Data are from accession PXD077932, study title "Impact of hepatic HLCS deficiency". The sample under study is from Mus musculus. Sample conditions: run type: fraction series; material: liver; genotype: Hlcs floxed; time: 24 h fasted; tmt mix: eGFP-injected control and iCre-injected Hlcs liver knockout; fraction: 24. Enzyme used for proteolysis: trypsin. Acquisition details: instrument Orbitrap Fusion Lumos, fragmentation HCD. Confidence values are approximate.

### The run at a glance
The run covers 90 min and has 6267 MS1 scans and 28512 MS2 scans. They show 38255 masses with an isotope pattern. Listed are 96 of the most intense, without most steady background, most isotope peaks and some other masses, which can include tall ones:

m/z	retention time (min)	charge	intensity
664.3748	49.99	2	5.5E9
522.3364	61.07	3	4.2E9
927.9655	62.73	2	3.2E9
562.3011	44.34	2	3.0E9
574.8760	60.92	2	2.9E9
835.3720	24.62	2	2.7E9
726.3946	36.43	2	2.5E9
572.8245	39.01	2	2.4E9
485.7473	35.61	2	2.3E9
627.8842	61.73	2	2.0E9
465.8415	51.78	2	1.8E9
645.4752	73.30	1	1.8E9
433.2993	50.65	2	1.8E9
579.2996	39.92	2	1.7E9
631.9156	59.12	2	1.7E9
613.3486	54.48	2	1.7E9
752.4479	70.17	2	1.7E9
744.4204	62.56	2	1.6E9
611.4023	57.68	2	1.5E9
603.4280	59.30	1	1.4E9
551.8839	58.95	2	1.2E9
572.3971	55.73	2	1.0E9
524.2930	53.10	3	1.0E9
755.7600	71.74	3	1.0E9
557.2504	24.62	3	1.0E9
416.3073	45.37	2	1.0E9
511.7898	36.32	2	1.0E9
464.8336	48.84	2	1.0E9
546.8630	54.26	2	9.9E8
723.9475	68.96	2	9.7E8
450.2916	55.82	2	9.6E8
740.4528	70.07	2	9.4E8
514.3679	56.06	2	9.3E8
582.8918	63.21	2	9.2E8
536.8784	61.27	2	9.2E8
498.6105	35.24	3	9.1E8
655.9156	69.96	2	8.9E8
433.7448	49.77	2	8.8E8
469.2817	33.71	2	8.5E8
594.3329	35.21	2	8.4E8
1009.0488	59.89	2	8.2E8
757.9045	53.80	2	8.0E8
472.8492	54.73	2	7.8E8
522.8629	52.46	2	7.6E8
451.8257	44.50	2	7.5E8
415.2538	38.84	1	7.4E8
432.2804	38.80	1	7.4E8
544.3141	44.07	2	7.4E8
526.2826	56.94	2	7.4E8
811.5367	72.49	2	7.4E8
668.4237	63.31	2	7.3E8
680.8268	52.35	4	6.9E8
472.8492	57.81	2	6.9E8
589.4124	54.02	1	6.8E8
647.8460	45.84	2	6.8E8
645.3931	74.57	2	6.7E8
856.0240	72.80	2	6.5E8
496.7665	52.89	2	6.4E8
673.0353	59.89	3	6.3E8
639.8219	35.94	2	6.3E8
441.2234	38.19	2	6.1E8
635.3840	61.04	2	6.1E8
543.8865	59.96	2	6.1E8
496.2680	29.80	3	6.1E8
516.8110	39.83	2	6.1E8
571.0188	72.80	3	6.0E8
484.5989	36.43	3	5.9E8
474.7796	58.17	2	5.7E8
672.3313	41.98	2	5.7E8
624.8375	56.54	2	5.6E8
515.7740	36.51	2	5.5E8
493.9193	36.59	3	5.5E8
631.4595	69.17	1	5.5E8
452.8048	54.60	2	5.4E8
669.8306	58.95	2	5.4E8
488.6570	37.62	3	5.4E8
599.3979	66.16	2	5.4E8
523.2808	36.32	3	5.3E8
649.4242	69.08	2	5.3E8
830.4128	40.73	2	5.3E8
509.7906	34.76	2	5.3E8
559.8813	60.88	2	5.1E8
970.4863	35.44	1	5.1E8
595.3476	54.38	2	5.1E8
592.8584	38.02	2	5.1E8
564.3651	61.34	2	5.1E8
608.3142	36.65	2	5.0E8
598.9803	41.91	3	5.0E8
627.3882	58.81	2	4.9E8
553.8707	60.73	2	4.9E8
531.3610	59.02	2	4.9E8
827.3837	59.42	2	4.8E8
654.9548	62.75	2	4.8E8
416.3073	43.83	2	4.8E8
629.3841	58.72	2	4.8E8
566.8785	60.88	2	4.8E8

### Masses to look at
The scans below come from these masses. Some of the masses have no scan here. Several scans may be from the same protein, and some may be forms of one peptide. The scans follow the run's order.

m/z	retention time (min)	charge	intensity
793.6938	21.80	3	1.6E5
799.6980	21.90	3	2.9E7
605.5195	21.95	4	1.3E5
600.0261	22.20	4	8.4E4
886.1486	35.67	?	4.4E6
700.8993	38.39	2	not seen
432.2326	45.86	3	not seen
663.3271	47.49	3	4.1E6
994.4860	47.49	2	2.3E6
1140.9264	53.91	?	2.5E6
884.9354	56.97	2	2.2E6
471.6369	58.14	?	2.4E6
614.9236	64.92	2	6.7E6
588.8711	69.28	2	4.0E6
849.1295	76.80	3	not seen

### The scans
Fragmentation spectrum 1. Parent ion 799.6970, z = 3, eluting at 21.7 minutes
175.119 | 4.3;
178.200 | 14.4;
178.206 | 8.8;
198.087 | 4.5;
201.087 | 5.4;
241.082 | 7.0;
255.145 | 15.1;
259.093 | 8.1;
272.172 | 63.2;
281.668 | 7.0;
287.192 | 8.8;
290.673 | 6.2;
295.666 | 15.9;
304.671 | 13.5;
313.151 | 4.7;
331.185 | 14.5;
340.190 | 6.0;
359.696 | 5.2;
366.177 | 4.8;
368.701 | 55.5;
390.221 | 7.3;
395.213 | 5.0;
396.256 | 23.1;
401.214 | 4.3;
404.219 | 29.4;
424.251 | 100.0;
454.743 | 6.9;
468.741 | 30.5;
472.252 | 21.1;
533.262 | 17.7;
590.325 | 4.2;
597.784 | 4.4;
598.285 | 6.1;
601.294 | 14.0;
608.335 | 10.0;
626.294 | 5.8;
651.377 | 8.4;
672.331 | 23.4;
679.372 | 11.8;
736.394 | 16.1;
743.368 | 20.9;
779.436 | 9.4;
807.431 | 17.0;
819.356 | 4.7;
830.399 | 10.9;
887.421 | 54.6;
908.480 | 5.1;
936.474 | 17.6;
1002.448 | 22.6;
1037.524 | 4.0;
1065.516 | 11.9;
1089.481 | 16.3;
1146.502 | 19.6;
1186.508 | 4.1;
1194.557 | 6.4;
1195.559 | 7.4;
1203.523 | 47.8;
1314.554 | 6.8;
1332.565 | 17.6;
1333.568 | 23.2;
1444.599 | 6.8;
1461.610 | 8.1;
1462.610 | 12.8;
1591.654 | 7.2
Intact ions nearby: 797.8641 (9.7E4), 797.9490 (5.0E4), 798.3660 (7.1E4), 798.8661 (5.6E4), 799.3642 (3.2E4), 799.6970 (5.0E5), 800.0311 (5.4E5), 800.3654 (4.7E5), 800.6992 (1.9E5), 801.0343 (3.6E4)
Peak labels: {"y1": 175.119, "AE internal": 201.087, "EE-H2O internal": 241.082, "y2-NH3": 255.145, "EE internal": 259.093, "y2": 272.172, "b1": 287.192, "b4-H2O²⁺": 295.666, "b4²⁺": 304.671, "PSAG internal": 313.151, "b5-H2O²⁺": 331.185, "b5²⁺": 340.190, "b6-H2O²⁺": 359.696, "b6²⁺": 368.701, "b7-H2O²⁺": 395.213, "a2": 396.256, "y3": 401.214, "b7²⁺": 404.219, "b2": 424.251, "b8²⁺": 468.741, "y4": 472.252, "b9²⁺": 533.262, "b4-H2O": 590.325, "b10²⁺": 597.784, "b10²⁺ M+1": 598.285, "y5": 601.294, "b4": 608.335, "b11²⁺": 626.294, "a5": 651.377, "y6": 672.331, "b5": 679.372, "b6": 736.394, "y7": 743.368, "a7": 779.436, "b7": 807.431, "y8": 830.399, "y9": 887.421, "a8": 908.480, "b8": 936.474, "y10": 1002.448, "a9": 1037.524, "b9": 1065.516, "y11": 1089.481, "y12": 1146.502, "b10": 1194.557, "b10 M+1": 1195.559, "y13": 1203.523, "y14-H2O": 1314.554, "y14": 1332.565, "y14 M+1": 1333.568, "y15": 1461.610, "y15 M+1": 1462.610}
Putative peptide: (+229.16)-GHPSAGAEEEGGSDGSAAEAEPR
How sure: 0.99
Source protein: Eukaryotic translation initiation factor 3 subunit B (Eif3b, Q8JZQ9)

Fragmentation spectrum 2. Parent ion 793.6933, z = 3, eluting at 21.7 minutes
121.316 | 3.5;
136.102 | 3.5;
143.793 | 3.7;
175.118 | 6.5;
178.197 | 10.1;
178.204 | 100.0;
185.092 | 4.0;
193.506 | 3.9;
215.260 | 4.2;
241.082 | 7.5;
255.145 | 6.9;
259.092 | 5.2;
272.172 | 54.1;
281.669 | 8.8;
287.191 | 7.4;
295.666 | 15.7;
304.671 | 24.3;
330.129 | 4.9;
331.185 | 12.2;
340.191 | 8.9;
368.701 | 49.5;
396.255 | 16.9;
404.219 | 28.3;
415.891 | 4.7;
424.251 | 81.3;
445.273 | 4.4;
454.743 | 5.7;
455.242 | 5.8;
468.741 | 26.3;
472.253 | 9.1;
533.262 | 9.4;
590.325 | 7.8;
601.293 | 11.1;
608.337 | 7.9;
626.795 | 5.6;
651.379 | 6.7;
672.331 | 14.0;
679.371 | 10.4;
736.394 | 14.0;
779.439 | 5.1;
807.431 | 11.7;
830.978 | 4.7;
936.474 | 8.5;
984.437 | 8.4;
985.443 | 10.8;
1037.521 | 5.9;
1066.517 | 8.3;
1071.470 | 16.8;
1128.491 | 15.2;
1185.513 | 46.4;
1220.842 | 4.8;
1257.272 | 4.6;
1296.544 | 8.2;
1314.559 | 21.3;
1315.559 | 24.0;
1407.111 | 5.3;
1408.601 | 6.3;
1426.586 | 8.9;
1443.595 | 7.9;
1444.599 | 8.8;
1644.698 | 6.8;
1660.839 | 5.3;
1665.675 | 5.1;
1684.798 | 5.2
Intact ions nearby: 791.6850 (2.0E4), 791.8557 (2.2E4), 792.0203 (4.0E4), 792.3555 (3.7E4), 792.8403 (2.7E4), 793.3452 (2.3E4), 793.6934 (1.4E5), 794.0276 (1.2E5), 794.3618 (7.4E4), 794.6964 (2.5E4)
Against scan 1, the neutral mass is about 18.01 Da lighter. Recurring here: that scan's b8, b8²⁺, b9²⁺, y1, y2, y4, y5 and y6. Moved by the same mass: scan 1's y10 to 984.437, y11 to 1071.470, y12 to 1128.491, y13 to 1185.513, y14 to 1314.559.
Peak labels: {"y1": 175.118, "PS internal": 185.092, "EE-H2O internal": 241.082, "y2-NH3": 255.145, "EE internal": 259.092, "y2": 272.172, "b1": 287.191, "b4-H2O²⁺": 295.666, "b4²⁺": 304.671, "AEE internal": 330.129, "b5-H2O²⁺": 331.185, "b5²⁺": 340.191, "b6²⁺": 368.701, "a2": 396.255, "b7²⁺": 404.219, "b2": 424.251, "b8²⁺": 468.741, "y4": 472.253, "b9²⁺": 533.262, "b4-H2O": 590.325, "y5": 601.293, "b4": 608.337, "a5": 651.379, "y6": 672.331, "b5": 679.371, "b6": 736.394, "a7": 779.439, "b7": 807.431, "b8": 936.474, "y10": 984.437, "y11": 1071.470, "y12": 1128.491, "y13": 1185.513, "y14-H2O": 1296.544, "y14": 1314.559, "y14 M+1": 1315.559, "y15": 1443.595, "y15 M+1": 1444.599}
Putative peptide: (+229.16)-GHPSAGAEEEGGSD(-18.01)GSAAEAEPR
How sure: 0.75
Alternative assignments: (+229.16)-GHPSAGAEEEGGSDGS(-18.01)AAEAEPR 0.10
The doubt is over which residue is modified.
Source protein: Eukaryotic translation initiation factor 3 subunit B (Eif3b, Q8JZQ9)

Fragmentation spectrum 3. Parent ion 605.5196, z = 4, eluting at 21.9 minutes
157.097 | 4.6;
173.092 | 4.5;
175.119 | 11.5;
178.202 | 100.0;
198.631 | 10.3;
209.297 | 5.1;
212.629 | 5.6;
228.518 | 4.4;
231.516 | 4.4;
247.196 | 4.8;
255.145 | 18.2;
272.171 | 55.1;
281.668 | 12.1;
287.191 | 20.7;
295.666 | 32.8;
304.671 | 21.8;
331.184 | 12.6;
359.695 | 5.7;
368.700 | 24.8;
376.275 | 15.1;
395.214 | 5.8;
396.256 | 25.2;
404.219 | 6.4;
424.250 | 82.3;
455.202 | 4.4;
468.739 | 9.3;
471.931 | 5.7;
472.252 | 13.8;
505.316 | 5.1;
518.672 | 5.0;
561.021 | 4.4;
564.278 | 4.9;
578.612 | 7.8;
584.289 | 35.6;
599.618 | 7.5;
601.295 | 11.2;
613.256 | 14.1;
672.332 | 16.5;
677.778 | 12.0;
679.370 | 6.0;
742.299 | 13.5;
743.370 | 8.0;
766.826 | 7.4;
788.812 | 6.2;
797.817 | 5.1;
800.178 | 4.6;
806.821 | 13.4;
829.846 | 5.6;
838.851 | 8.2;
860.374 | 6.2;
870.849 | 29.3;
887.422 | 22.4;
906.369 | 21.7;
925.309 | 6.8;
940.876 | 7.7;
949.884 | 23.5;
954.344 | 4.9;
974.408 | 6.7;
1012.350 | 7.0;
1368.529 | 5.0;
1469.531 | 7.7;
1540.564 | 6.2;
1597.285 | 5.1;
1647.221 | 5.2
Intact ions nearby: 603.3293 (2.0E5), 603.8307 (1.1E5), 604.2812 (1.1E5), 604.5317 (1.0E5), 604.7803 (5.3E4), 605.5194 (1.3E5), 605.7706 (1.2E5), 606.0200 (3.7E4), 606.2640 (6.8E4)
Relative to scan 1, this peptide measures about 21.98 Da heavier. Shared peaks include scan 1's b8²⁺, y1, y2, y4, y5, y6, y7 and y9.
Peak labels: {"y1": 175.119, "b2²⁺": 212.629, "y2-NH3": 255.145, "y2": 272.171, "b1": 287.191, "b4-H2O²⁺": 295.666, "b4²⁺": 304.671, "b5-H2O²⁺": 331.184, "b6-H2O²⁺": 359.695, "b6²⁺": 368.700, "b7-H2O²⁺": 395.214, "a2": 396.256, "b7²⁺": 404.219, "b2": 424.250, "b8²⁺": 468.739, "y4": 472.252, "y5": 601.295, "y13²⁺": 613.256, "y6": 672.332, "y14²⁺": 677.778, "b5": 679.370, "y15²⁺": 742.299, "y7": 743.370, "b14²⁺": 766.826, "y16-H2O²⁺": 797.817, "y16²⁺": 806.821, "b16-H2O²⁺": 829.846, "b16²⁺": 838.851, "y18²⁺": 870.849, "y9": 887.422, "y19²⁺": 906.369, "y20-H2O²⁺": 940.876, "y20²⁺": 949.884, "b19²⁺": 974.408}
Putative peptide: (+229.16)-GHPSAGAEEEGGSDGSAAEAEPR with a sodium ion in place of a proton (+21.982 Da); the site is not settled
How sure: 0.90
Source protein: Eukaryotic translation initiation factor 3 subunit B (Eif3b, Q8JZQ9)

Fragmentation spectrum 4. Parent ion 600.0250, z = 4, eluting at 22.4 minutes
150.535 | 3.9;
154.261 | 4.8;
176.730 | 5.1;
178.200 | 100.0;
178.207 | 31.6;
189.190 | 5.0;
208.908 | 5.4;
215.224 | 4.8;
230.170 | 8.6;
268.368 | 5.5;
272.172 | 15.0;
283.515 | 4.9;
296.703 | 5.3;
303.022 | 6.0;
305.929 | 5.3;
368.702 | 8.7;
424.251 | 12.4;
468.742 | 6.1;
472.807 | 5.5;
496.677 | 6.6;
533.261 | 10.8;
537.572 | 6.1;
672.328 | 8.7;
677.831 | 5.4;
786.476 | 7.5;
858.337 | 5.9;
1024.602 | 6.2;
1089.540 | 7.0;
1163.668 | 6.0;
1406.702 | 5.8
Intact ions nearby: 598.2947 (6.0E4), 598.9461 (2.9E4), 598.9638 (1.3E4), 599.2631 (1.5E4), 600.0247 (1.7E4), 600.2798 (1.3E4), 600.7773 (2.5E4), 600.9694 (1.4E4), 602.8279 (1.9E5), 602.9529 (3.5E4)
Same neutral mass as scan 1, at another charge. Shared peaks include that scan's b2, b6²⁺, b8²⁺, b9²⁺, y2 and y6.
Peak labels: {"tag ion": 230.170, "y2": 272.172, "b6²⁺": 368.702, "b2": 424.251, "b8²⁺": 468.742, "b9²⁺": 533.261, "y6": 672.328}
Putative peptide: (+229.16)-GHPSAGAEEEGGSDGSAAEAEPR
How sure: 0.90
Source protein: Eukaryotic translation initiation factor 3 subunit B (Eif3b, Q8JZQ9)

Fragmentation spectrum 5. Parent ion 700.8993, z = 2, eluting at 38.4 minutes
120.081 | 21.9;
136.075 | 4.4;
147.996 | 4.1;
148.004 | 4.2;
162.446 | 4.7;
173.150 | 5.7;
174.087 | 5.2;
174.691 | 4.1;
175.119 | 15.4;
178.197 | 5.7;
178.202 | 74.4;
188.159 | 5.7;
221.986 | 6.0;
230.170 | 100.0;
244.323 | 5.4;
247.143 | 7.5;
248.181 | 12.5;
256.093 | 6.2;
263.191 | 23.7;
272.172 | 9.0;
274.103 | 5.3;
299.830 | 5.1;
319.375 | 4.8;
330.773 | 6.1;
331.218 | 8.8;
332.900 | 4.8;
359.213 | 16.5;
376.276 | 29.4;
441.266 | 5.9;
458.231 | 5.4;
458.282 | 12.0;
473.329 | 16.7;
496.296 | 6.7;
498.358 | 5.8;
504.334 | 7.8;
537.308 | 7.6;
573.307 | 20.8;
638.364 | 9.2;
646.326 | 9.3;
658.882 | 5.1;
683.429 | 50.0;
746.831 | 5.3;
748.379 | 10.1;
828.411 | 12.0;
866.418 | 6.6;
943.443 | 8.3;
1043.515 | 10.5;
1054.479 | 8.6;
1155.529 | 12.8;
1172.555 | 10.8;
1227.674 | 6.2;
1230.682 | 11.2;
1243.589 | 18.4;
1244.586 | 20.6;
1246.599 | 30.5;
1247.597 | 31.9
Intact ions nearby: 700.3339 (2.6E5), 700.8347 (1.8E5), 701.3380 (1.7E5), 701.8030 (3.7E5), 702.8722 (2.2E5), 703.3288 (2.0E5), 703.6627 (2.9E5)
Peak labels: none made
Putative peptide: unassigned

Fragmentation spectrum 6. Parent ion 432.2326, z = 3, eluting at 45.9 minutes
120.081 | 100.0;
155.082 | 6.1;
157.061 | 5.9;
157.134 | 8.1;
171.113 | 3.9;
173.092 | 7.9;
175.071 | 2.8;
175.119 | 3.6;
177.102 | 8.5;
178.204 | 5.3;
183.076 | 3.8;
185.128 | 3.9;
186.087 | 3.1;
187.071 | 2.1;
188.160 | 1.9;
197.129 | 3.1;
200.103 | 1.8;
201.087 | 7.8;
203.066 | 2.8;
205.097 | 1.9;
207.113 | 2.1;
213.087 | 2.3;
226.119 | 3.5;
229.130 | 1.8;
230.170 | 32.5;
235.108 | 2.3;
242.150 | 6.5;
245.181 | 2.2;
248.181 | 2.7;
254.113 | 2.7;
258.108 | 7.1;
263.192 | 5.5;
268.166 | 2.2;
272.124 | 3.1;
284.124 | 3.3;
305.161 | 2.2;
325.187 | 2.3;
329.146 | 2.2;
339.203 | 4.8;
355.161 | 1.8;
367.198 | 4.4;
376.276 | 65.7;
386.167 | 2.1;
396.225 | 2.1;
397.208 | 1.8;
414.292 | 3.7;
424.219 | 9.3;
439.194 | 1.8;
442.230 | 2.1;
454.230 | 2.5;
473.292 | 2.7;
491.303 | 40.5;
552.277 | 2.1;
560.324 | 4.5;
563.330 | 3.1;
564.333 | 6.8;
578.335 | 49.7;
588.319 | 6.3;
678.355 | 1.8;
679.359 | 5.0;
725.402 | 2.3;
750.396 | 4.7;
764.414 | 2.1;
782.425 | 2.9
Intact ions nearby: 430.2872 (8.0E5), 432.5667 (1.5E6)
Peak labels: {"immonium F": 120.081, "AL-CO internal": 157.134, "LG internal": 171.113, "a2": 173.092, "SD-CO internal": 175.071, "GF-CO internal": 177.102, "b2-H2O": 183.076, "AL internal": 185.128, "GAG internal": 186.087, "b2": 201.087, "SD internal": 203.066, "GF internal": 205.097, "FS-CO internal": 207.113, "tag ion": 230.170, "FS internal": 235.108, "ALG internal": 242.150, "b3-H2O": 254.113, "b3": 272.124, "b4-H2O": 367.198, "y1": 376.276, "b5-H2O": 424.219, "b5": 442.230, "y2-H2O": 473.292, "y2": 491.303, "b7-H2O": 552.277, "y3-H2O": 560.324, "y3": 578.335, "y4": 725.402, "y5-H2O": 764.414, "y5": 782.425}
Putative peptide: EAALGAGFSDK(+229.16)
How sure: 0.99
Source protein: Trifunctional enzyme subunit beta, mitochondrial (Hadhb, Q99JY0)

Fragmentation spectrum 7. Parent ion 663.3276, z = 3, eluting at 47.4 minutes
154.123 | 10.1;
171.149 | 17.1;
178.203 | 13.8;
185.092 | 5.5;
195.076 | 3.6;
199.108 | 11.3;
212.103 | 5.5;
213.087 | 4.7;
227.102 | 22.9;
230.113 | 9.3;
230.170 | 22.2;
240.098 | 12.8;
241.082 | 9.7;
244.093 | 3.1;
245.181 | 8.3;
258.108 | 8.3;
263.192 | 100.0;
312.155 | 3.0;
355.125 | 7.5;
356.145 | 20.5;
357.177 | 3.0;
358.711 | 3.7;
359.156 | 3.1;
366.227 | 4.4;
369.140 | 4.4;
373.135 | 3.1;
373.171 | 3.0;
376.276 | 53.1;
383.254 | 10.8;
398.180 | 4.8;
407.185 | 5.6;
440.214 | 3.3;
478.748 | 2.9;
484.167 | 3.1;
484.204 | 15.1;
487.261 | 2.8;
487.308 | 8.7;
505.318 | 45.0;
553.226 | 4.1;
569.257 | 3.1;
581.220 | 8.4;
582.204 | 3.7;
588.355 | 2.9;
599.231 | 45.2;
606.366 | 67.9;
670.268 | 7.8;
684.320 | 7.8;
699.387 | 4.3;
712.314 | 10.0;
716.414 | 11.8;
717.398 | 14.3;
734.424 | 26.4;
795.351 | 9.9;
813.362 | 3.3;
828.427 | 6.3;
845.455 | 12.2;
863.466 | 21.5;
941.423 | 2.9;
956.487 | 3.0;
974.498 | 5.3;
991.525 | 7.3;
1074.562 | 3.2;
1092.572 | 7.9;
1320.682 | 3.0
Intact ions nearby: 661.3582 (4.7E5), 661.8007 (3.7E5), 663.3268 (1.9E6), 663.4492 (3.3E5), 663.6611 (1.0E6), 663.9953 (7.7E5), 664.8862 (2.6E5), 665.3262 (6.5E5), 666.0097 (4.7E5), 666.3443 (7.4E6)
Peak labels: {"b2": 185.092, "tag ion": 230.170, "EQD-H2O internal": 355.125, "PEE internal": 356.145, "QDL internal": 357.177, "y4-H2O²⁺": 358.711, "TQE internal": 359.156, "EQD internal": 373.135, "y1": 376.276, "PEEQ internal": 484.204, "y6-H2O²⁺": 487.261, "y2-H2O": 487.308, "y2": 505.318, "y3-H2O": 588.355, "PEEQD internal": 599.231, "y3": 606.366, "PEEQDL internal": 712.314, "y4-H2O": 716.414, "y4-NH3": 717.398, "y4": 734.424, "y5-H2O": 845.455, "y5": 863.466, "y6-NH3": 974.498, "y6": 991.525, "y7-H2O": 1074.562, "y7": 1092.572, "y9": 1320.682}
Putative peptide: (+42.01)-AAPEEQDLTQEQTEK(+229.16)
How sure: 0.99
Source protein: FAS-associated factor 2 (Faf2, Q3TDN2)

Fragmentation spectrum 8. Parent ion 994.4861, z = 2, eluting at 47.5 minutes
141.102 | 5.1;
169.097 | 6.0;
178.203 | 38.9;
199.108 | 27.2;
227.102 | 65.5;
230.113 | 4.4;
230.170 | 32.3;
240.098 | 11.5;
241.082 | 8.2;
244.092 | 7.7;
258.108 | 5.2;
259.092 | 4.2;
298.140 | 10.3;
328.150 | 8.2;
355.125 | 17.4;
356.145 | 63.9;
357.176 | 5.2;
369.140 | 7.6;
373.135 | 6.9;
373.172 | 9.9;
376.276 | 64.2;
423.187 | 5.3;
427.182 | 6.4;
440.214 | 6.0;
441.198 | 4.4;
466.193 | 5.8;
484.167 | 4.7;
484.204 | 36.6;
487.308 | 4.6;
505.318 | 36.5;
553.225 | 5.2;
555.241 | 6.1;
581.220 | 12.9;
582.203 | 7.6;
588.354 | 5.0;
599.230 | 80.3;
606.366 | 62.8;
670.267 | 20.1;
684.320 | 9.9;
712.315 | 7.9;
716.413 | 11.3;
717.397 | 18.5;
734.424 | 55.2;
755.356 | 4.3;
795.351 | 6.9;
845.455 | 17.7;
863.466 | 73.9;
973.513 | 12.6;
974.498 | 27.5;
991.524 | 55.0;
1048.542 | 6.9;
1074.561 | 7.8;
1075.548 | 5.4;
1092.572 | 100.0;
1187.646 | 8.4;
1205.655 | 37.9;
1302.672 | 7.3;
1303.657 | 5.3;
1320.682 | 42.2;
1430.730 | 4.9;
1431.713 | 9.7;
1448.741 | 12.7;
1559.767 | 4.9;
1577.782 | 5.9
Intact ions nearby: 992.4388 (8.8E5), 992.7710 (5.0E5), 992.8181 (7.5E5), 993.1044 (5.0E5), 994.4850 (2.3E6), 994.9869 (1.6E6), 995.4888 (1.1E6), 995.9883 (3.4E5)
The same neutral mass as scan 7, at another charge and at about the same time. The peaks in common include that scan's y1, y2, y3, y4, y5, y6, y7 and y9.
Peak labels: {"AP-CO internal": 141.102, "AP internal": 169.097, "PE-CO internal": 199.108, "PE internal": 227.102, "TQ internal": 230.113, "tag ion": 230.170, "EQ-H2O internal": 240.098, "EE-H2O internal": 241.082, "QD internal": 244.092, "EQ internal": 258.108, "EE internal": 259.092, "APE internal": 298.140, "EQD-H2O internal": 355.125, "PEE internal": 356.145, "QDL internal": 357.176, "EQD internal": 373.135, "y1": 376.276, "APEE internal": 427.182, "PEEQ internal": 484.204, "y2-H2O": 487.308, "y2": 505.318, "y3-H2O": 588.354, "PEEQD internal": 599.230, "y3": 606.366, "PEEQDL internal": 712.315, "y4-H2O": 716.413, "y4-NH3": 717.397, "y4": 734.424, "y5-H2O": 845.455, "y5": 863.466, "y6-H2O": 973.513, "y6-NH3": 974.498, "y6": 991.524, "y7-H2O": 1074.561, "y7-NH3": 1075.548, "y7": 1092.572, "y8-H2O": 1187.646, "y8": 1205.655, "y9-H2O": 1302.672, "y9-NH3": 1303.657, "y9": 1320.682, "y10-H2O": 1430.730, "y10-NH3": 1431.713, "y10": 1448.741, "y11-H2O": 1559.767, "y11": 1577.782}
Putative peptide: (+42.01)-AAPEEQDLTQEQTEK(+229.16)
How sure: 0.99
Source protein: FAS-associated factor 2 (Faf2, Q3TDN2)

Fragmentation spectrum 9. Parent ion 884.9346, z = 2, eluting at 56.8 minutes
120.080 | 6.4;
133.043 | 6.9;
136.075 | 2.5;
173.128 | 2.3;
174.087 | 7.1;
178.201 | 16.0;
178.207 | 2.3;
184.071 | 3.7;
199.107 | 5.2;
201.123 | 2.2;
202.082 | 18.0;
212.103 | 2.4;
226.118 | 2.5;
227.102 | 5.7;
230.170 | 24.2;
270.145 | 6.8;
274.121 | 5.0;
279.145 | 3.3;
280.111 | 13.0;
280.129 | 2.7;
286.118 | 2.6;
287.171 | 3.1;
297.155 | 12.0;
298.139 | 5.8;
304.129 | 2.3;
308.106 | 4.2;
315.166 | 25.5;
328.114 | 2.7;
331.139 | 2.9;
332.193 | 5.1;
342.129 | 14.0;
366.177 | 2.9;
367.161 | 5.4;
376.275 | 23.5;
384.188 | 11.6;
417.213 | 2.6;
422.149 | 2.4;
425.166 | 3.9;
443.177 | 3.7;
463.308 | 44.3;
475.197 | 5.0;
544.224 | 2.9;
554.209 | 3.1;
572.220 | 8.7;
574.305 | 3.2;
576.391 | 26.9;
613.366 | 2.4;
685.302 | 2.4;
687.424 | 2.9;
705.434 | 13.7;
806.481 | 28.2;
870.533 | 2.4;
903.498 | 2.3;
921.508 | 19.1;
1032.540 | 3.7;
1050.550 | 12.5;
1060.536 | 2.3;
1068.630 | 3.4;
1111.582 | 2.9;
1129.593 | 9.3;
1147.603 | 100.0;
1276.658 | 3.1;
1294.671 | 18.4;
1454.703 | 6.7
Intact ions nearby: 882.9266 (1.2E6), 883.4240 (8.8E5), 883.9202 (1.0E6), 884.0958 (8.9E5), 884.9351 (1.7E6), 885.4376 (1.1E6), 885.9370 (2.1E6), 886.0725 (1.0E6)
Peak labels: {"immonium F": 120.080, "immonium C(cam)": 133.043, "SL-CO internal": 173.128, "a2": 174.087, "b2-H2O": 184.071, "PE-CO internal": 199.107, "SL internal": 201.123, "b2": 202.082, "PE internal": 227.102, "tag ion": 230.170, "LC(+57.02) internal": 274.121, "C(+57.02)F-CO internal": 280.111, "a3": 287.171, "b3-H2O": 297.155, "b3-NH3": 298.139, "C(+57.02)F internal": 308.106, "b3": 315.166, "PED internal": 342.129, "y1": 376.275, "PEDT internal": 443.177, "y2": 463.308, "b4": 475.197, "PEDTE internal": 572.220, "y8²⁺": 574.305, "y3": 576.391, "PEDTEI internal": 685.302, "y4-H2O": 687.424, "y4": 705.434, "y5": 806.481, "y6-H2O": 903.498, "y6": 921.508, "y7-H2O": 1032.540, "y7": 1050.550, "y8-H2O": 1129.593, "y8": 1147.603, "y9-H2O": 1276.658, "y9": 1294.671, "y10": 1454.703}
Putative peptide: NSLC(+57.02)FPEDTEISK(+229.16)
How sure: 0.99
Source protein: Rho-associated protein kinase 2 (Rock2, P70336)

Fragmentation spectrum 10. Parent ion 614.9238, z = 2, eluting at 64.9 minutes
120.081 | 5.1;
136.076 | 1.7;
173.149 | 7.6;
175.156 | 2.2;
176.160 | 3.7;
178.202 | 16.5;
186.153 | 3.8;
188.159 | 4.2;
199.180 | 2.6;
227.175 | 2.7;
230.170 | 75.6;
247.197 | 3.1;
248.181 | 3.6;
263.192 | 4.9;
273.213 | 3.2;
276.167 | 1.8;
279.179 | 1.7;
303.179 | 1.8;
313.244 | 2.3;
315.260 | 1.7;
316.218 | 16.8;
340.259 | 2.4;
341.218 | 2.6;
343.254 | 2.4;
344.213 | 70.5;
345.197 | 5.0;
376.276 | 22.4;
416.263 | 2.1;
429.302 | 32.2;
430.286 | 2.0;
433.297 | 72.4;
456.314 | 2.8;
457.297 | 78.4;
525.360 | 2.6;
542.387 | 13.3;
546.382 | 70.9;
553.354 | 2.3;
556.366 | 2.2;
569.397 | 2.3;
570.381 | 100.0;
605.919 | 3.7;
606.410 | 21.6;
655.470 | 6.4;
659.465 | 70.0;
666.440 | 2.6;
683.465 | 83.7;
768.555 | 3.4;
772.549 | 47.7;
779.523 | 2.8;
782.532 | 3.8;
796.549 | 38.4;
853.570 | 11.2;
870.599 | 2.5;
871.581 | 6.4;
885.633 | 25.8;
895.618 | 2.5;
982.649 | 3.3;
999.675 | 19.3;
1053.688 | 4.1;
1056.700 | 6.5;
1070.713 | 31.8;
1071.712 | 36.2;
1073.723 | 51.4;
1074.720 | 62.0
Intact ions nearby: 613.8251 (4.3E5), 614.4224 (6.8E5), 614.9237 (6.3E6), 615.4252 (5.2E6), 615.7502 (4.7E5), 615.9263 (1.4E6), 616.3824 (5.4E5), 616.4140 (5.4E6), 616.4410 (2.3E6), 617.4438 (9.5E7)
Peak labels: {"LL-CO internal": 199.180, "LL internal": 227.175, "tag ion": 230.170, "a1": 316.218, "LLL internal": 340.259, "b1": 344.213, "y1": 376.276, "a2": 429.302, "y2": 433.297, "b2": 457.297, "a3": 542.387, "y3": 546.382, "b3-NH3": 553.354, "b3": 570.381, "p-H2O²⁺": 605.919, "p-NH3²⁺": 606.410, "a4": 655.470, "y4": 659.465, "b4-NH3": 666.440, "b4": 683.465, "a5": 768.555, "y5": 772.549, "b5-NH3": 779.523, "b5": 796.549, "b6": 853.570, "y6": 885.633}
Putative peptide: (+229.16)-NLLLLGK(+229.16)
How sure: 0.99
Source protein: Regulator of microtubule dynamics protein 1 (Rmdn1, Q9DCV4)

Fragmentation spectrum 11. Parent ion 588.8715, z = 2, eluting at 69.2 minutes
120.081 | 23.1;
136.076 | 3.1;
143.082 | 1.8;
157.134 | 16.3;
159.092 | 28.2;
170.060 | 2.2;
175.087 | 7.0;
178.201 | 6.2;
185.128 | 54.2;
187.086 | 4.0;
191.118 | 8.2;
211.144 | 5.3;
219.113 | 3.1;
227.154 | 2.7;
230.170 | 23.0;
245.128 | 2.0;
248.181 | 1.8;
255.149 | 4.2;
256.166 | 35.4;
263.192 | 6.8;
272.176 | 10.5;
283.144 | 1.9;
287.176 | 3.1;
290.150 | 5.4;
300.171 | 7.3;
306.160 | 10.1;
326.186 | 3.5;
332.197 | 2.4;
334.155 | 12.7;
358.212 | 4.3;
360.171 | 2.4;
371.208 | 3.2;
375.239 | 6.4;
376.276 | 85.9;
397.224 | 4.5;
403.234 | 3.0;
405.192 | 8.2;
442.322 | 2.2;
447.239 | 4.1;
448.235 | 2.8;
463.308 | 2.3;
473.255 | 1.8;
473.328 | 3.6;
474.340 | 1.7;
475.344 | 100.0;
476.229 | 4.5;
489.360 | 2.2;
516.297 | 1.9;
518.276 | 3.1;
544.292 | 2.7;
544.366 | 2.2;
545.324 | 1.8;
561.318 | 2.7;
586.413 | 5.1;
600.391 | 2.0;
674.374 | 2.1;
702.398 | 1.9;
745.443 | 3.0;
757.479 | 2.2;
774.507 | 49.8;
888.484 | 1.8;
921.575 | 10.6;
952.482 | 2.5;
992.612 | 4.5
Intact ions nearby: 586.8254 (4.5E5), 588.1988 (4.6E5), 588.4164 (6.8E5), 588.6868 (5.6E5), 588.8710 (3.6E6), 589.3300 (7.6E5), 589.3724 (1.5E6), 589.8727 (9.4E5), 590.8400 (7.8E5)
Peak labels: {"immonium F": 120.081, "AA internal": 143.082, "a2": 157.134, "immonium W": 159.092, "b2": 185.128, "AF-CO internal": 191.118, "AF internal": 219.113, "tag ion": 230.170, "b3": 256.166, "WL-CO internal": 272.176, "AAF internal": 290.150, "WL internal": 300.171, "FW-CO internal": 306.160, "FW internal": 334.155, "a4": 375.239, "y1": 376.276, "b4": 403.234, "AFW internal": 405.192, "FWL internal": 447.239, "y2": 475.344, "AAFW internal": 476.229, "AFWL internal": 518.276, "b6": 702.398, "y4-NH3": 757.479, "y4": 774.507, "y5": 921.575, "y6": 992.612}
Putative peptide: LAAFWLVK(+229.16)
How sure: 0.95
Source protein: Regulator of microtubule dynamics protein 1 (Rmdn1, Q9DCV4)

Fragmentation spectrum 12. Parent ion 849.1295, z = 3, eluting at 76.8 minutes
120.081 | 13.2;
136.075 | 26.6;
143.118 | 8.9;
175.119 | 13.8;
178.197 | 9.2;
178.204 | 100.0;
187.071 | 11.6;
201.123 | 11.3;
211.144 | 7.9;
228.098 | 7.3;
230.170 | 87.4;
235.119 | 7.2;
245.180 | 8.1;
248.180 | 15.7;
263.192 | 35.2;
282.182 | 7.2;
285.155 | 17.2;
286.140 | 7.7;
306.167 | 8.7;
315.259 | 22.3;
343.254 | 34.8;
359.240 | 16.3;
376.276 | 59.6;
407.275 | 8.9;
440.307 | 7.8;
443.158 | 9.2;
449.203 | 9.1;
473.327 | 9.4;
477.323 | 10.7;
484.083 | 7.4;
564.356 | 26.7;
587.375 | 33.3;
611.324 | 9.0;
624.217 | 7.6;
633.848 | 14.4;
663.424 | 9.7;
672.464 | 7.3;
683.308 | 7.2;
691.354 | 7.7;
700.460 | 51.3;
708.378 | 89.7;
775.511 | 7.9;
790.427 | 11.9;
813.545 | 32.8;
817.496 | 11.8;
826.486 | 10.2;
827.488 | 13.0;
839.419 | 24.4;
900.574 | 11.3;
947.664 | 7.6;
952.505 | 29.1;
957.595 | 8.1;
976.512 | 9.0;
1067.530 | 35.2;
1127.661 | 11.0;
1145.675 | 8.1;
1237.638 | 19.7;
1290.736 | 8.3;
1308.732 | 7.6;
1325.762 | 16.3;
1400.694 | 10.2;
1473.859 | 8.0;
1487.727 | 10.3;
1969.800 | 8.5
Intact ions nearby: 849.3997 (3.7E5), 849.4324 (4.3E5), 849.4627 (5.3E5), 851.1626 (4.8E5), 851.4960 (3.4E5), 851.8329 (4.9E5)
Peak labels: {"immonium F": 120.081, "immonium Y": 136.075, "immonium K(ac)": 143.118, "y1": 175.119, "LS internal": 201.123, "tag ion": 230.170, "PH internal": 235.119, "K(+42.01)D internal": 286.140, "y5²⁺": 306.167, "a1": 315.259, "b1": 343.254, "y3": 359.240, "b2": 440.307, "YK(+42.01)D internal": 449.203, "b3": 587.375, "y5": 611.324, "a4": 672.464, "y6-NH3": 691.354, "b4": 700.460, "y6": 708.378, "b5": 813.545, "y7": 839.419, "b6": 900.574, "y8": 952.505, "b7": 957.595, "y9": 1067.530, "b9-H2O": 1127.661, "b9": 1145.675, "y10": 1237.638, "b10-H2O": 1290.736, "b10": 1308.732, "y11": 1400.694, "y12": 1487.727}
Putative peptide: (+229.16)-IPFLLSGTSYK(+42.01)DLMPHDLAR
How sure: 0.90
Source protein: Trifunctional enzyme subunit beta, mitochondrial (Hadhb, Q99JY0)

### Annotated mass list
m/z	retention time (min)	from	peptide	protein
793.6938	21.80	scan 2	(+229.16)-GHPSAGAEEEGGSD(-18.01)GSAAEAEPR (site uncertain)	Eif3b
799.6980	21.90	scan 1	(+229.16)-GHPSAGAEEEGGSDGSAAEAEPR	Eif3b
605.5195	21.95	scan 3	(+229.16)-GHPSAGAEEEGGSDGSAAEAEPR with a sodium ion in place of a proton (+21.982 Da) (unlocalised)	Eif3b
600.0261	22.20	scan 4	(+229.16)-GHPSAGAEEEGGSDGSAAEAEPR	Eif3b
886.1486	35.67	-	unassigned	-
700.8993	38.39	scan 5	unassigned	-
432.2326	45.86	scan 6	EAALGAGFSDK(+229.16)	Hadhb
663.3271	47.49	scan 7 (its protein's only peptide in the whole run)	(+42.01)-AAPEEQDLTQEQTEK(+229.16)	Faf2 (rests on one peptide)
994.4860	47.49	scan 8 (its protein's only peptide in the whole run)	(+42.01)-AAPEEQDLTQEQTEK(+229.16)	Faf2 (rests on one peptide)
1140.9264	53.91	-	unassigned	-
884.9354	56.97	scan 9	NSLC(+57.02)FPEDTEISK(+229.16)	Rock2
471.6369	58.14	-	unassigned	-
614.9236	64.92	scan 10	(+229.16)-NLLLLGK(+229.16)	Rmdn1
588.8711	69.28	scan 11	LAAFWLVK(+229.16)	Rmdn1
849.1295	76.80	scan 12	(+229.16)-IPFLLSGTSYK(+42.01)DLMPHDLAR	Hadhb

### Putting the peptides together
- Scans 6 and 12: 2 peptides of Trifunctional enzyme subunit beta, mitochondrial (Hadhb, Q99JY0). These scans cover residues 63-82 and 119-129 of its 475 residues.
- Scans 10 and 11: 2 peptides of Regulator of microtubule dynamics protein 1 (Rmdn1, Q9DCV4). These scans cover residues 257-263 and 273-280 of its 305 residues.